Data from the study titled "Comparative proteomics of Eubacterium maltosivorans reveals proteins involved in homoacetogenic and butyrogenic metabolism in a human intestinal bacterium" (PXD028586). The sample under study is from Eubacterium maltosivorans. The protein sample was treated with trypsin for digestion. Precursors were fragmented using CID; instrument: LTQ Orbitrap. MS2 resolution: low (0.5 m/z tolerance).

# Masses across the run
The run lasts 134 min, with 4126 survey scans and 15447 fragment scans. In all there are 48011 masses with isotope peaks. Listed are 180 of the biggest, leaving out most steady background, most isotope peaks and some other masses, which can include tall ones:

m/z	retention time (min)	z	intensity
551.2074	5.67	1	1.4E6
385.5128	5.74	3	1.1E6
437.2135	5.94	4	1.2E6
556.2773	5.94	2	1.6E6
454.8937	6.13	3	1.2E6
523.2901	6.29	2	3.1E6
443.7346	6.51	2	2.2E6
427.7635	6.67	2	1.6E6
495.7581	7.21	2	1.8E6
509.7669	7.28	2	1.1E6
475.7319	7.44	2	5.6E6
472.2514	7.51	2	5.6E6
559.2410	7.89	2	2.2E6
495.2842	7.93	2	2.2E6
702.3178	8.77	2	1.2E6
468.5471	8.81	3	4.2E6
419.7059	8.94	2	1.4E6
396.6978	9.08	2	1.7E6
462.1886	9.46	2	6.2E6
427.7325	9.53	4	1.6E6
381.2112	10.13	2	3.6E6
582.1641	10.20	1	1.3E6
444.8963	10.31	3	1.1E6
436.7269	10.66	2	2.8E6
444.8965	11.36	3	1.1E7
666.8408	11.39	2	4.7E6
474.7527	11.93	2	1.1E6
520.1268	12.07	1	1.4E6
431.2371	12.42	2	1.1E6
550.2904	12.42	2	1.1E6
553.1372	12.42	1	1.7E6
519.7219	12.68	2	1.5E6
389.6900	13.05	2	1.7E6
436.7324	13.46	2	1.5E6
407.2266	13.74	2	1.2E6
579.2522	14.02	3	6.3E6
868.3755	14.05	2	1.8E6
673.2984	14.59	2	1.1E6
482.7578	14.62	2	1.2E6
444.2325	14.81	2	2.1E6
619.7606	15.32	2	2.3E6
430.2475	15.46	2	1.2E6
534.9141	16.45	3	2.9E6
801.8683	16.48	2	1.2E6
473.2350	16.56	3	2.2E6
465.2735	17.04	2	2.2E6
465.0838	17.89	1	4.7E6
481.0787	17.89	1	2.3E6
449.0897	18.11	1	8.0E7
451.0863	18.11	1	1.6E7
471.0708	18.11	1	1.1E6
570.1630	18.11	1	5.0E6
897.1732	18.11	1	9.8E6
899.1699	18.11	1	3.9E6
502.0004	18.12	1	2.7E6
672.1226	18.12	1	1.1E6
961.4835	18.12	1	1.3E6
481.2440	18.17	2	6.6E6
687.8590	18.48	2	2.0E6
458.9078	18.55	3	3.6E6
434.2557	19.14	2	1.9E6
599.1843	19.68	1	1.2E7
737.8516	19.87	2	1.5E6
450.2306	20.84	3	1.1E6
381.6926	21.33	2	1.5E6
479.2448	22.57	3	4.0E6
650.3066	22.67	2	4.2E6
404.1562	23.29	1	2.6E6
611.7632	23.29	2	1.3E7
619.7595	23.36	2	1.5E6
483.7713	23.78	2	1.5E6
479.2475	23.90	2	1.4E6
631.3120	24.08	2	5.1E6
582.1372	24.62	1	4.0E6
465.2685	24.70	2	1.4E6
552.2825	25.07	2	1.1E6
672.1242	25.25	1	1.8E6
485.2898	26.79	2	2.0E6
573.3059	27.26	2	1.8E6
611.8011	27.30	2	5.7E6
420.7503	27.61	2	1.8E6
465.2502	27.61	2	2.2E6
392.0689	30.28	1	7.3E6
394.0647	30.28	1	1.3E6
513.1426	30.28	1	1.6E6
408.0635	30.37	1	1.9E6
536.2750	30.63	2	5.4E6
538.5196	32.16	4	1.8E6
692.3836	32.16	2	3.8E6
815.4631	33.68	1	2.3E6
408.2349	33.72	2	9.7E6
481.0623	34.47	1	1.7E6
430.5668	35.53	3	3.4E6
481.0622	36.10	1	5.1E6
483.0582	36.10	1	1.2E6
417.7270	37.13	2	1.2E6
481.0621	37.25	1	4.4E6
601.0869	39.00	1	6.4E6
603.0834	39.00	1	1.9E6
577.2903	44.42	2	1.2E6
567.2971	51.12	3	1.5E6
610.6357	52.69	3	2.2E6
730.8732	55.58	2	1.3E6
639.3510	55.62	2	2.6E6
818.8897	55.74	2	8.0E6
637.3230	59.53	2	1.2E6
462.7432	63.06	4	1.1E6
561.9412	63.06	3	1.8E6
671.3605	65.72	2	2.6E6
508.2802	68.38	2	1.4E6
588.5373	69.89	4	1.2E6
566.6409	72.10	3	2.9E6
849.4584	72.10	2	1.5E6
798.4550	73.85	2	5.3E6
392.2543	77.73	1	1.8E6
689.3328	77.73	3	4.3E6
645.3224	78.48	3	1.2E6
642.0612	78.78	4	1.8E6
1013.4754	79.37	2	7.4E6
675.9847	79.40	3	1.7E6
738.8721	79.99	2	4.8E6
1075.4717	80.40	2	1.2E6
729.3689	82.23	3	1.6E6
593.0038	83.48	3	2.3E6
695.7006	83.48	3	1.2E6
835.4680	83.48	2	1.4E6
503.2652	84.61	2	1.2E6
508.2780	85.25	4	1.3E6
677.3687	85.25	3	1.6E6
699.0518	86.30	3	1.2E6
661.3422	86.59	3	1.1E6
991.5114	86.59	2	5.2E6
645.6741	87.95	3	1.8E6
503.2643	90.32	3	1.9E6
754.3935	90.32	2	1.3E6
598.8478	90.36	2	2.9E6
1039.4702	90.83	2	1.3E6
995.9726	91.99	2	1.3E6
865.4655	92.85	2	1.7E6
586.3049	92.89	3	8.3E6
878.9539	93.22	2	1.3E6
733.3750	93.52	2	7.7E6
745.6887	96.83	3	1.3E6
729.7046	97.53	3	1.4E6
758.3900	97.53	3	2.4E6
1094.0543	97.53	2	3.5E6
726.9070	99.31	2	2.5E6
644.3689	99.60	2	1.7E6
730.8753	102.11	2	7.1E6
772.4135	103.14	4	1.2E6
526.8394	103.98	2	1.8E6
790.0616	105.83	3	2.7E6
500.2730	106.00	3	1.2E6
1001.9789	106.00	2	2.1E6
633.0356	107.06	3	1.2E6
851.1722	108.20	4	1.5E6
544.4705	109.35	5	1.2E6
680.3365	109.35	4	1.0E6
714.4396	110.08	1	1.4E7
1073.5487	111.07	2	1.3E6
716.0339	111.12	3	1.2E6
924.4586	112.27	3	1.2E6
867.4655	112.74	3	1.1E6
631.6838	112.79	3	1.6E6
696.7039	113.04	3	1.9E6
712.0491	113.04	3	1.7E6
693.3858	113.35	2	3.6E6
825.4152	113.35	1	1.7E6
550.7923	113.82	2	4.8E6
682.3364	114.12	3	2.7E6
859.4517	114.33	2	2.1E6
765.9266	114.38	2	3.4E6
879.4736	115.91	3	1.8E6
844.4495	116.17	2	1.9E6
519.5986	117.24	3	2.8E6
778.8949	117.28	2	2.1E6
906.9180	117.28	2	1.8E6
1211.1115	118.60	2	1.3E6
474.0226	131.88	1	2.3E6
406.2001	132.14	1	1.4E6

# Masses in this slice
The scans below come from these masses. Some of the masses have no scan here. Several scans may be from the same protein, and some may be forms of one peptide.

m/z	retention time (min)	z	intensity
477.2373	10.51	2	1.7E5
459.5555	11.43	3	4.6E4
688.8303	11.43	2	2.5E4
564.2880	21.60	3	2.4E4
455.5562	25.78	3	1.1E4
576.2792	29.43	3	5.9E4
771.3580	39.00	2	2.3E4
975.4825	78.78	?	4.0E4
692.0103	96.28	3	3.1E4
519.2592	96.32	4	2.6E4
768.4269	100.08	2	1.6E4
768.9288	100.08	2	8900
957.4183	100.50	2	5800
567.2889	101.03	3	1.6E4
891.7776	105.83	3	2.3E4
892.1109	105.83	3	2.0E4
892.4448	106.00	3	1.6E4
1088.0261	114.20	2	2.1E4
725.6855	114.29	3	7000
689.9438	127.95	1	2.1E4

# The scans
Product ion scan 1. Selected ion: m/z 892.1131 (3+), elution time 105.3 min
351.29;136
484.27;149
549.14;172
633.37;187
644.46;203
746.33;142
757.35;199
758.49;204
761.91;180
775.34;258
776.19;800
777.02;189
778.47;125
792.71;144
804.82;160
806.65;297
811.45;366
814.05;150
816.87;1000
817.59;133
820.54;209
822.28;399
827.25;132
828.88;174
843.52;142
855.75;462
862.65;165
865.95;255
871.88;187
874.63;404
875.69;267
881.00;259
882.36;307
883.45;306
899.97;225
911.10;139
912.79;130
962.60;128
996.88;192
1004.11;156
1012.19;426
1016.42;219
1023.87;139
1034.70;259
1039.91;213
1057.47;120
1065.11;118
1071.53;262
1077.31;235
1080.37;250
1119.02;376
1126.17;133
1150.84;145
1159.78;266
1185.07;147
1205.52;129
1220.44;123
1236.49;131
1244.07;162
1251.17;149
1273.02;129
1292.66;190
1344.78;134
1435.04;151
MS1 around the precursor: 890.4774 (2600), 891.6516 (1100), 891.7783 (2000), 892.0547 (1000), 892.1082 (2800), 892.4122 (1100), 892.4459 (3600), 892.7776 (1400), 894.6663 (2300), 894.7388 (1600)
Fragment annotation: y18++ at 1012.19; y20++ at 1126.17; y22+++ at 816.87; b14++ at 746.33; y11-NH3 at 1236.49; b6-H2O at 633.37; b22-H2O++ at 1159.78
Sequences that fit:
#1 LLPVLDNLDRAEAAADDDNADKYR isolated at M+1 [about even, 40%]

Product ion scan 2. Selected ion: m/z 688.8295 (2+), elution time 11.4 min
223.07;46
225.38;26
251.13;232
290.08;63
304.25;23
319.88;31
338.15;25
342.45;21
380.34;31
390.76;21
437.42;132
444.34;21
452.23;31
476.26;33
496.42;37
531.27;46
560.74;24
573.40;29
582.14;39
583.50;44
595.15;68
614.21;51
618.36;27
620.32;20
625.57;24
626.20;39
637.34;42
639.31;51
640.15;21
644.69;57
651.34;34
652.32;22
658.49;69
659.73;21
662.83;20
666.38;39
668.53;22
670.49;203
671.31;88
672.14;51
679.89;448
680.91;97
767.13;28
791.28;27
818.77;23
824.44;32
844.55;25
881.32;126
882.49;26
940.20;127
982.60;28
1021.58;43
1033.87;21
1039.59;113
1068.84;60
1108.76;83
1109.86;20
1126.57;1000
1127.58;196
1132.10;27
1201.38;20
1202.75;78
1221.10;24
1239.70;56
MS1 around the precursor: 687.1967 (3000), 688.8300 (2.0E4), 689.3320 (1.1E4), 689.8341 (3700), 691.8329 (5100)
Fragment annotation: y3 at 437.42; y5 at 639.31; y7 at 824.44; y8 at 881.32; y9 at 982.60; y10 at 1039.59; y11 at 1126.57; y12 at 1239.70; b2 at 251.13; b3 at 338.15; b5 at 496.42; b10 at 940.20; b12 at 1202.75; y10-H2O at 1021.58; a2 at 223.07; p-H2O++ at 679.89; y5 M+1 at 640.15; y8 M+1 at 882.49; y11 M+1 at 1127.58
Sequences that fit:
#1 HISGTGGQSDYVR [almost certain, 99%]

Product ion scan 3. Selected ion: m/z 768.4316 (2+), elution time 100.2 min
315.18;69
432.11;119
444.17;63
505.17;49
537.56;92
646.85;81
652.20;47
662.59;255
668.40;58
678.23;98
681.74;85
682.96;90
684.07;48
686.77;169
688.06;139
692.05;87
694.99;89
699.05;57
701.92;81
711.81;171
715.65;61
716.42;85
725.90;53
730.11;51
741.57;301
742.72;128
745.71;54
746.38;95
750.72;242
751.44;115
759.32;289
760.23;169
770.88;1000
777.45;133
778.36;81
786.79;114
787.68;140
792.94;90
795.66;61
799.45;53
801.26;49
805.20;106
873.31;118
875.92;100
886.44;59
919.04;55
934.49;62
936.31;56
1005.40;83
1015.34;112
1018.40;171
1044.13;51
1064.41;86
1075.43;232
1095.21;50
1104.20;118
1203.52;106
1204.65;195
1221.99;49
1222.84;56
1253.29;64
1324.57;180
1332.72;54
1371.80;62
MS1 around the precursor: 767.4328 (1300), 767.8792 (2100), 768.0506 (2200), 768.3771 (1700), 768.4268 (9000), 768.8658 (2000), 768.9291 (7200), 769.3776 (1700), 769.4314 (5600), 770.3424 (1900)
Fragment annotation: y4 at 432.11; y10 at 1018.40; y11 at 1075.43; y14++ at 711.81; b10 at 1005.40; b12 at 1203.52; b13 at 1332.72; y3-H2O at 315.18; y8-H2O at 886.44; p-H2O++ at 759.32
Sequences that fit:
#1 IVTFGGGYPLVVEGK [almost certain, 99%]

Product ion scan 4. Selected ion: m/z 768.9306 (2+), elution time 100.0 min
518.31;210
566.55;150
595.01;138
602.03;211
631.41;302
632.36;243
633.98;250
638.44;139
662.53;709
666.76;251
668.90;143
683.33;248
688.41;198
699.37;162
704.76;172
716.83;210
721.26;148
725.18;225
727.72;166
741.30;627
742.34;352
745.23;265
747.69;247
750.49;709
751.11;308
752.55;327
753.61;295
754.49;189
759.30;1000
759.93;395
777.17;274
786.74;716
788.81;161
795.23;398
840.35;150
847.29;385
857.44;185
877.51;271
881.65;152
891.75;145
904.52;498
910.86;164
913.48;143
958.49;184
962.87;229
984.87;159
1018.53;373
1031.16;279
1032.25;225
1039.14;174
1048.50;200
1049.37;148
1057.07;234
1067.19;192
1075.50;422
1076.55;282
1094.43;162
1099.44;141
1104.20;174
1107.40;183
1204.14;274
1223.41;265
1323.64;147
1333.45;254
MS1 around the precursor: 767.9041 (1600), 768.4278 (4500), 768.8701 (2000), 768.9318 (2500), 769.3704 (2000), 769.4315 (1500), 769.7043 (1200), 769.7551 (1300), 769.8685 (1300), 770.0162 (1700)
Fragment annotation: y7 at 741.30; y8 at 904.52; y10 at 1018.53; y11 at 1075.50; y13 at 1323.64; y13++ at 662.53; b5 at 518.31; b8 at 795.23; p-H2O++ at 759.30; y7 M+1 at 742.34; y11 M+1 at 1076.55
Sequences that fit:
#1 IVTFGGGYPLVVEGK isolated at M+1 [almost certain, 99%]

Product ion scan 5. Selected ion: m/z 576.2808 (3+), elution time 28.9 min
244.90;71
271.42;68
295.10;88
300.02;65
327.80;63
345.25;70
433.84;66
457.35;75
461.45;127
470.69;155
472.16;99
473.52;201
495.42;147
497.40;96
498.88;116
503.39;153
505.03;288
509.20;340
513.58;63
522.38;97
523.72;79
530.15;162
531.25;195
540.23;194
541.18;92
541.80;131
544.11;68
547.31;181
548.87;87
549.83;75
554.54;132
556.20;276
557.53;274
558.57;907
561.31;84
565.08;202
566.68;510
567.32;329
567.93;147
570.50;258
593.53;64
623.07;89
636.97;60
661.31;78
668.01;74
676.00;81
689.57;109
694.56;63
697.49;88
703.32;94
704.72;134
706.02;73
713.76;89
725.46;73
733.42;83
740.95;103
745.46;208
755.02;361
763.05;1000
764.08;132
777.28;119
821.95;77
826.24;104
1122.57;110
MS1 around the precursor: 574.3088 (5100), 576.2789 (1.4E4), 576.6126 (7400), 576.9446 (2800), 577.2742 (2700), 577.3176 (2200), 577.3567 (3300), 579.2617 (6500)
Fragment annotation: y4 at 473.52; y6 at 703.32; y7++ at 433.84; y12++ at 706.02; y13++ at 763.05; y13+++ at 509.20; b3-NH3 at 300.02; b10-H2O++ at 561.31
Sequences that fit:
#1 SDNDTIKSYDDLRGK [more likely than not, 70%]

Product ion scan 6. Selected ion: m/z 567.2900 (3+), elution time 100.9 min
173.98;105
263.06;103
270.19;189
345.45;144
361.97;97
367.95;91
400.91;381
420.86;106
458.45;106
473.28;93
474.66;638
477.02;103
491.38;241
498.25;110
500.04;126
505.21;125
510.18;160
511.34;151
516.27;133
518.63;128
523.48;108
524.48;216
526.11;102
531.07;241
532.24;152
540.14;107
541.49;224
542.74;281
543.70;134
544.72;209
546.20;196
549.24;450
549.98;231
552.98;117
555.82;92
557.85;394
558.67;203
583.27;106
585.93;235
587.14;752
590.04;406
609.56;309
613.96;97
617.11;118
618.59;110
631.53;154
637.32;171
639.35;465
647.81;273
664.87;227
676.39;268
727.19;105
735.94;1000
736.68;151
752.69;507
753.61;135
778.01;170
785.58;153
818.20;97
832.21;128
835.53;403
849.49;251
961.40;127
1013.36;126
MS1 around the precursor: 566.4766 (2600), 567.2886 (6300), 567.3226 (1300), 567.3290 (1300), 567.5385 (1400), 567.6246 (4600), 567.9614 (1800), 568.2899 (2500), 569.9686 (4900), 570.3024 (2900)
Fragment annotation: y4 at 524.48; y6 at 752.69; y8++ at 498.25; y12++ at 735.94; b7 at 835.53; b8++ at 474.66; b3-NH3 at 270.19; y5 or b11++ at 639.35; y6 M+1 at 753.61
Sequences that fit:
#1 DNGKYQEILDTYIK [highly likely, 90%]

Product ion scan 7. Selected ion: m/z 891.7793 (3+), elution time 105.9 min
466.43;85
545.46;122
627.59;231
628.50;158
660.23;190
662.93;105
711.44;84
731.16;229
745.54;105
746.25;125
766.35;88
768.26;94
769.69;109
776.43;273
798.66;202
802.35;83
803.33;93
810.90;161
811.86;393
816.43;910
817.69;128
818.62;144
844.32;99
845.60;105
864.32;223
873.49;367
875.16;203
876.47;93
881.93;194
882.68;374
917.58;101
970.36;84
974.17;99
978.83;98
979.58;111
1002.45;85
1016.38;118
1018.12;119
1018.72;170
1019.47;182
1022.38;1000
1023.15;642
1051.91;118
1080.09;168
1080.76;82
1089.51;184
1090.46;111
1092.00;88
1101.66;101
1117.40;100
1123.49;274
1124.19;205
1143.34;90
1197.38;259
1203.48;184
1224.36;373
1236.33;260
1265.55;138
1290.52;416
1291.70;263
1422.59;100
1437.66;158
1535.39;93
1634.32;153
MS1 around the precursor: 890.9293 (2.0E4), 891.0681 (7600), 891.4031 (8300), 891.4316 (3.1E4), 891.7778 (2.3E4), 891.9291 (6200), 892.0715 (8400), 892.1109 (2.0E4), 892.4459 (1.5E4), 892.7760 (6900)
Fragment annotation: y3 at 466.43; y6 at 766.35; y12++ at 662.93; y22++ at 1224.36; y22+++ at 816.43; y7-NH3 at 864.32
Sequences that fit:
#1 LLPVLDNLDRAEAAADDDNADKYR [about even, 50%]

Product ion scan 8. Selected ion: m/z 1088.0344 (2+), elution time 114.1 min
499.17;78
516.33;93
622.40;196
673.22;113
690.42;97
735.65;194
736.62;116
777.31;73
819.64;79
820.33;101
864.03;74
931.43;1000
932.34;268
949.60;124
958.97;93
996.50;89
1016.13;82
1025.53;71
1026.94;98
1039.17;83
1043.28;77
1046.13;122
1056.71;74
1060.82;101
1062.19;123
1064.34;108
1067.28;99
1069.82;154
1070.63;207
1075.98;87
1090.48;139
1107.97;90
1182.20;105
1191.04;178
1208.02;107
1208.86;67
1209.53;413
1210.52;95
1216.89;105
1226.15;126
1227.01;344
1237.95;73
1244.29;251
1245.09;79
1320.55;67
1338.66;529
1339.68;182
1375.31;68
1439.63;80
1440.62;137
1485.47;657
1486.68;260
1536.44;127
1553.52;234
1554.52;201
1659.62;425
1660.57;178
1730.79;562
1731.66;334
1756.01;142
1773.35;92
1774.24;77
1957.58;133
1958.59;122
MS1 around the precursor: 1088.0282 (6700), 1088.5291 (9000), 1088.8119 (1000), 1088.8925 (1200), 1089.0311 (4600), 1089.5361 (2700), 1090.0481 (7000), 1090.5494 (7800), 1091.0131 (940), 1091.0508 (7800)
Fragment annotation: y6 at 622.40; y9 at 931.43; y11 at 1209.53; y12 at 1338.66; y13 at 1485.47; y14 at 1659.62; y15 at 1730.79; y17++ at 958.97; y18++ at 1016.13; b6 at 516.33; b7 at 690.42; b11 at 1244.29; b13 at 1440.62; b14 at 1553.52; b18 at 1957.58; y12-H2O at 1320.55; b6-NH3 at 499.17; b7-NH3 at 673.22; b8-NH3 at 820.33; b10-NH3 at 1064.34; b14-NH3 at 1536.44; y9 M+1 at 932.34; y11 M+1 at 1210.52; y12 M+1 at 1339.68; b14 M+1 at 1554.52; y14 M+1 at 1660.57; y15 M+1 at 1731.66; b18 M+1 at 1958.59
Sequences that fit:
#1 SGNSVAC[+71.0371]FEDYPVLGYAIAK [almost certain, 99%]

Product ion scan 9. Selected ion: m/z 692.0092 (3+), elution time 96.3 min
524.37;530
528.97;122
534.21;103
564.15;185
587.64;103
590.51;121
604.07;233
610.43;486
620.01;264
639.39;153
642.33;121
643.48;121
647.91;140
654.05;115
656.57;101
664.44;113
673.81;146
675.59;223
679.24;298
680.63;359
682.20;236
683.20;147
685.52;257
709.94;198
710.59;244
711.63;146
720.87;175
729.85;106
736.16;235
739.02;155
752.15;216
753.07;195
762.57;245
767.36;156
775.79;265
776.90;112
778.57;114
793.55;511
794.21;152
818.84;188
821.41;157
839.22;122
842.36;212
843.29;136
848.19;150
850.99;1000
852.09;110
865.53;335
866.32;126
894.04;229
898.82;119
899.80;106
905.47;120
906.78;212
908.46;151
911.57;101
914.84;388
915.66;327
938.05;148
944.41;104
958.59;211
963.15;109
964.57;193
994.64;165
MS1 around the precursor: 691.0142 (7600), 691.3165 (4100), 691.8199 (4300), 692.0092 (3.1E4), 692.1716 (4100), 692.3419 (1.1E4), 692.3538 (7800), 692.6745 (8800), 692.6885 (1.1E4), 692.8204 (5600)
Fragment annotation: y4 at 524.37; y5 at 639.39; y7 at 865.53; y13++ at 793.55; y14++ at 850.99; y15++ at 914.84; y15+++ at 610.43; b5 at 604.07; b13++ at 775.79; b16++ at 964.57; y10++ or b16+++ at 643.48
Sequences that fit:
#1 NMKDN[+0.9840]GKYQEILDTYIK [highly likely, 90%]

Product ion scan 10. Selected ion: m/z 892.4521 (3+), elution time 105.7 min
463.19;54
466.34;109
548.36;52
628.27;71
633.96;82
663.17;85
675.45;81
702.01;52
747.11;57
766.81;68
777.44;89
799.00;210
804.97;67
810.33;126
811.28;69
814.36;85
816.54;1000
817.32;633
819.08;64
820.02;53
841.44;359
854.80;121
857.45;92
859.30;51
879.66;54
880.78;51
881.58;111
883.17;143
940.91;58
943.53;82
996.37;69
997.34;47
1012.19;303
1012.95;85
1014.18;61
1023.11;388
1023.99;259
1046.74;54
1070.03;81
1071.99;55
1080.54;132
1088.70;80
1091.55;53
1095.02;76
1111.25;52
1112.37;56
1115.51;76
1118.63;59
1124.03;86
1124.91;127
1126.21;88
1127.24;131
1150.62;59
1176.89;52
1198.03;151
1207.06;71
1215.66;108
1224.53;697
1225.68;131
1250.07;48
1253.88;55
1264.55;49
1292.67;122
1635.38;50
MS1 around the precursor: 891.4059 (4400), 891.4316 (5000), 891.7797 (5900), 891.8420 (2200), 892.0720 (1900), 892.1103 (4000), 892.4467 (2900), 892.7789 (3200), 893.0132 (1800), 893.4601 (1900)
Fragment annotation: y3 at 466.34; y7 at 881.58; y8 at 996.37; y12++ at 663.17; y18++ at 1012.19; y20++ at 1126.21; y22++ at 1224.53; y22+++ at 816.54; b12++ at 675.45; b23++ at 1250.07; b13-H2O++ at 702.01; y8 M+1 at 997.34
Sequences that fit:
#1 LLPVLDNLDRAEAAADDDNADKYR isolated at M+2 [about even, 55%]
#2 LLPVLDNLDRAEAAADDDN[+0.9840]ADKYR isolated at M+1 [less likely, 30%]
#3 LLPVLDN[+0.9840]LDRAEAAADDDNADKYR isolated at M+1 [less likely, 15%]
Deamidation and a 13C precursor both add about 1 Da.

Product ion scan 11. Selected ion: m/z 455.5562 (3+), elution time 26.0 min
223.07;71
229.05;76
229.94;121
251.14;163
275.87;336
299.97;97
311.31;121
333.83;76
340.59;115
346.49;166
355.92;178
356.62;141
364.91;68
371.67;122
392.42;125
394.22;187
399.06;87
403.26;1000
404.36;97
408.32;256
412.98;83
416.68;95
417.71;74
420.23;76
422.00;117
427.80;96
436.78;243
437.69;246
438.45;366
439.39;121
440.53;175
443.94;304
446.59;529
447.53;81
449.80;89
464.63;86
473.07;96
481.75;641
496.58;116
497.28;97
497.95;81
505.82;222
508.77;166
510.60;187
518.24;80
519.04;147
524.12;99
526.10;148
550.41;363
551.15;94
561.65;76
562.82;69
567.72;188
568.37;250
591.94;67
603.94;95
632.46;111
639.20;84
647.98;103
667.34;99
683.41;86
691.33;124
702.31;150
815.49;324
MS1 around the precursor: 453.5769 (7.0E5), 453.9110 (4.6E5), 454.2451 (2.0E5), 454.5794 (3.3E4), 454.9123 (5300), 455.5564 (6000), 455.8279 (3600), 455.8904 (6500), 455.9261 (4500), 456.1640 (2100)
Fragment annotation: y4 at 403.26; y5 at 550.41; y5++ at 275.87; y11++ at 568.37; b8 at 702.31; b9 at 815.49; b9++ at 408.32; b10++ at 481.75; b11++ at 510.60; p-H2O+++ at 449.80; y4 M+1 at 404.36
Sequences that fit:
#1 GGDKGETGLFGGNR [highly likely, 90%]

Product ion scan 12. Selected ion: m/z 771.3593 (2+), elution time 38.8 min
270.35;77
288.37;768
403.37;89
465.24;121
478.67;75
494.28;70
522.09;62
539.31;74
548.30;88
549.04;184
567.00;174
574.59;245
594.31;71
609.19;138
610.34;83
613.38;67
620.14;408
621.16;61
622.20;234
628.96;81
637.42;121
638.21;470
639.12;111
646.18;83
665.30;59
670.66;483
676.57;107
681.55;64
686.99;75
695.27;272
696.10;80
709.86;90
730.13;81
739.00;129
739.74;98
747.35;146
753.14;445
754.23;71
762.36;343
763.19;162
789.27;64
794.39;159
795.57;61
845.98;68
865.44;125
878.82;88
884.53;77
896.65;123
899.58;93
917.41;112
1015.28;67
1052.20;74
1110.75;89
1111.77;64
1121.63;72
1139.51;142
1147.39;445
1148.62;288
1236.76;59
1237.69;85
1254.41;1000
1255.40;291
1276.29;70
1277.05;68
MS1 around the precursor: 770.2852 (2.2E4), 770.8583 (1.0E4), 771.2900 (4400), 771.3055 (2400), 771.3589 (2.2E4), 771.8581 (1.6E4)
Fragment annotation: y2 at 288.37; y3 at 403.37; y5 at 681.55; y7 at 896.65; y9 at 1110.75; y10++ at 613.38; y11++ at 670.66; b6 at 646.18; b10 at 1139.51; b11 at 1254.41; y2-H2O at 270.35; b10-H2O at 1121.63; b11-H2O at 1236.76; b11-NH3 at 1237.69; p-H2O++ at 762.36; y9 M+1 at 1111.77; b11 M+1 at 1255.40
Sequences that fit:
#1 SDNDTIKSYDDLR [highly likely, 85%]

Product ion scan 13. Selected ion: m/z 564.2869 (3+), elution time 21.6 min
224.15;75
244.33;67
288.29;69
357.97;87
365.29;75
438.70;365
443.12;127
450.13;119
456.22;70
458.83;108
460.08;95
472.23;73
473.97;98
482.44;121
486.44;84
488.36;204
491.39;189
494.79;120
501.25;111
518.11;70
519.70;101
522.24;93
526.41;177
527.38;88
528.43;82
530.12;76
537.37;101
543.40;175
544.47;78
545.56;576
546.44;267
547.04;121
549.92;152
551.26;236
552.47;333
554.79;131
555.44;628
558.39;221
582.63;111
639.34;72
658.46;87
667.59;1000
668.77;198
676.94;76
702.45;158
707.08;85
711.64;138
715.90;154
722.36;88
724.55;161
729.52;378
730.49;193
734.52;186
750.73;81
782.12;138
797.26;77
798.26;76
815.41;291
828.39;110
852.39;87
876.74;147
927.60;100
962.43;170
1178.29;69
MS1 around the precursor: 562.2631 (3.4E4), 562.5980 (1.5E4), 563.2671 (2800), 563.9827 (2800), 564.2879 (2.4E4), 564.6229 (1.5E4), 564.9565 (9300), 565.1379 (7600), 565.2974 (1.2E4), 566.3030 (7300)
Against scan 11, the neutral mass is about 326.19 Da heavier. Shared peaks include that scan's b8 and b9. Shifted by that mass, divided by the ion's charge: scan 11's y4 to 729.52 (y7 here), y5 to 876.74 (y8 here), y5++ to 438.70 (y8++ here).
Fragment annotation: y2 at 244.33; y7 at 729.52; y7++ at 365.29; y8 at 876.74; y8++ at 438.70; y13++ at 667.59; y14+++ at 488.36; y16+++ at 545.56; b8 at 702.45; b9 at 815.41; b10 at 962.43; b15++ at 724.55; y4 or b11-H2O++ at 501.25; b6-H2O or y15+++ at 526.41; p-H2O+++ at 558.39; y7 M+1 at 730.49
Sequences that fit:
#1 GGDKGETGLFGGNRTPK [highly likely, 90%]

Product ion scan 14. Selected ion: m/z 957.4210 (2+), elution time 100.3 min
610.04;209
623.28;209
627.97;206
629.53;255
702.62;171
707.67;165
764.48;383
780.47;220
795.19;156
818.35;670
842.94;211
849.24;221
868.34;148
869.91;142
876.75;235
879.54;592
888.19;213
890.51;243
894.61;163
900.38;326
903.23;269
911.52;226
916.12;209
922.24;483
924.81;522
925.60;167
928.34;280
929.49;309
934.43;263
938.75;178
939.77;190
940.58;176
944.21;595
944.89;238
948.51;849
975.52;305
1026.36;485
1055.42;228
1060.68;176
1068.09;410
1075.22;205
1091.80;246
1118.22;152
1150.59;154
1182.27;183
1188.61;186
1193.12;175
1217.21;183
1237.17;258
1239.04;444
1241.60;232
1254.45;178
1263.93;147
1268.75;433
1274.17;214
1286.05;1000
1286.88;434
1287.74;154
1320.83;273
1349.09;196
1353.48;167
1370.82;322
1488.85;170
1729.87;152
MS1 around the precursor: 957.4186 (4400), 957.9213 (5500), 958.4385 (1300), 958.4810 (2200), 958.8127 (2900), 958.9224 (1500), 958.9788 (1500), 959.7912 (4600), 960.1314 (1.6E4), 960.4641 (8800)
Fragment annotation: y8 at 764.48; y9 at 879.54; y10 at 1026.36; y14 at 1488.85; y15++ at 818.35; b7 at 888.19; b9 at 1150.59; p-H2O++ at 948.51
Sequences that fit:
#1 YDFSDPYFDSGVGM[+15.9949]AVK [highly likely, 90%]

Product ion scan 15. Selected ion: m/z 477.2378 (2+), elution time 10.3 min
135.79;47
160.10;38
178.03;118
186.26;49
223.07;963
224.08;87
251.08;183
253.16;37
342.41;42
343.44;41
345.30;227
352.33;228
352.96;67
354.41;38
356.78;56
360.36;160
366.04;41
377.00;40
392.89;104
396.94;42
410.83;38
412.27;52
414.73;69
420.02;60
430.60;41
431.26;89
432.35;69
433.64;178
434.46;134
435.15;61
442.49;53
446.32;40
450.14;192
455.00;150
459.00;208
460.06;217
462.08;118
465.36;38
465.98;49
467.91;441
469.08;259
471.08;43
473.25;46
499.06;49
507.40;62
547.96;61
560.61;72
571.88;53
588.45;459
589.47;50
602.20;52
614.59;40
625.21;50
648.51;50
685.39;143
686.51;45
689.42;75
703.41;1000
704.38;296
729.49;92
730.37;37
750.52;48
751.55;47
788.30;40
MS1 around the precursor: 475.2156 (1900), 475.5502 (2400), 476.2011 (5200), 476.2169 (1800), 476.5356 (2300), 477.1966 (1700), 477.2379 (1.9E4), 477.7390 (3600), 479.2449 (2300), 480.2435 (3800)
Fragment annotation: y3 at 360.36; y4 at 473.25; y5 at 588.45; y6 at 703.41; y6++ at 352.33; y7++ at 433.64; b2 at 251.08; b3 at 366.04; b6 at 750.52; y2-H2O at 186.26; y6-H2O at 685.39; a2 at 223.07; p-H2O++ at 467.91; y5 M+1 at 589.47; y6 M+1 at 704.38
Sequences that fit:
#1 SYDDLRGK [almost certain, 99%]

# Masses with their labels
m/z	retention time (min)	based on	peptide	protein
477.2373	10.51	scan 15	SYDDLRGK	Glutamine ABC transporter substrate-binding protein (A0A2A5TCN8)
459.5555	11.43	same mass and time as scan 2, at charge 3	HISGTGGQSDYVR	4-hydroxybutyrate--acetyl-CoA CoA transferase (A0A4P9CCM4)
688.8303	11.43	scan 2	HISGTGGQSDYVR	4-hydroxybutyrate--acetyl-CoA CoA transferase (A0A4P9CCM4)
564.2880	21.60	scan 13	GGDKGETGLFGGNRTPK	Corrinoid adenosyltransferase (A0A4P9C881)
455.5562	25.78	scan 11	GGDKGETGLFGGNR	Corrinoid adenosyltransferase (A0A4P9C881)
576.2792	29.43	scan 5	SDNDTIKSYDDLRGK (uncertain)	Glutamine ABC transporter substrate-binding protein (A0A2A5TCN8), if the peptide is right
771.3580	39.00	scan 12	SDNDTIKSYDDLR	Glutamine ABC transporter substrate-binding protein (A0A2A5TCN8)
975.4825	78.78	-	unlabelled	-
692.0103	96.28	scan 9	NMKDN[+0.9840]GKYQEILDTYIK	Glutamine ABC transporter substrate-binding protein (A0A2A5TCN8)
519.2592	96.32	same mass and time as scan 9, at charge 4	NMKDN[+0.9840]GKYQEILDTYIK	Glutamine ABC transporter substrate-binding protein (A0A2A5TCN8)
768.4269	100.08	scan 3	IVTFGGGYPLVVEGK	Corrinoid adenosyltransferase (A0A4P9C881)
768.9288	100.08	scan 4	IVTFGGGYPLVVEGK isolated at M+1	Corrinoid adenosyltransferase (A0A4P9C881)
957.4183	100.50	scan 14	YDFSDPYFDSGVGM[+15.9949]AVK	Glutamine ABC transporter substrate-binding protein (A0A2A5TCN8)
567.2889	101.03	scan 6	DNGKYQEILDTYIK	Glutamine ABC transporter substrate-binding protein (A0A2A5TCN8)
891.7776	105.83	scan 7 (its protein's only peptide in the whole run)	LLPVLDNLDRAEAAADDDNADKYR (uncertain)	grpE, if the peptide is right (rests on one peptide)
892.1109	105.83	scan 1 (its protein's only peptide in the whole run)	LLPVLDNLDRAEAAADDDNADKYR isolated at M+1 (only a guess)	grpE, if the peptide is right (rests on one peptide)
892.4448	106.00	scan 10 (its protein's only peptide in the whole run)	LLPVLDNLDRAEAAADDDNADKYR isolated at M+2 (uncertain)	grpE (rests on one peptide)
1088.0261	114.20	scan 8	SGNSVAC[+71.0371]FEDYPVLGYAIAK	Glutamine ABC transporter substrate-binding protein (A0A2A5TCN8)
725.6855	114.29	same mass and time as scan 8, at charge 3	SGNSVAC[+71.0371]FEDYPVLGYAIAK	Glutamine ABC transporter substrate-binding protein (A0A2A5TCN8)
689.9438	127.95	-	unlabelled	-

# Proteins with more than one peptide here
- Scans 3, 4, 11 and 13: 3 peptides of Corrinoid adenosyltransferase (CPZ25_010670, A0A4P9C881). These scans cover residues 8-24 and 295-309 of its 335 residues.
- Scans 6, 8, 9, 12, 14 and 15: 6 peptides of Glutamine ABC transporter substrate-binding protein (CPZ25_009665, A0A2A5TCN8). These scans cover residues 113-144, 184-203 and 241-257 of its 259 residues. Scan 5 may belong here too.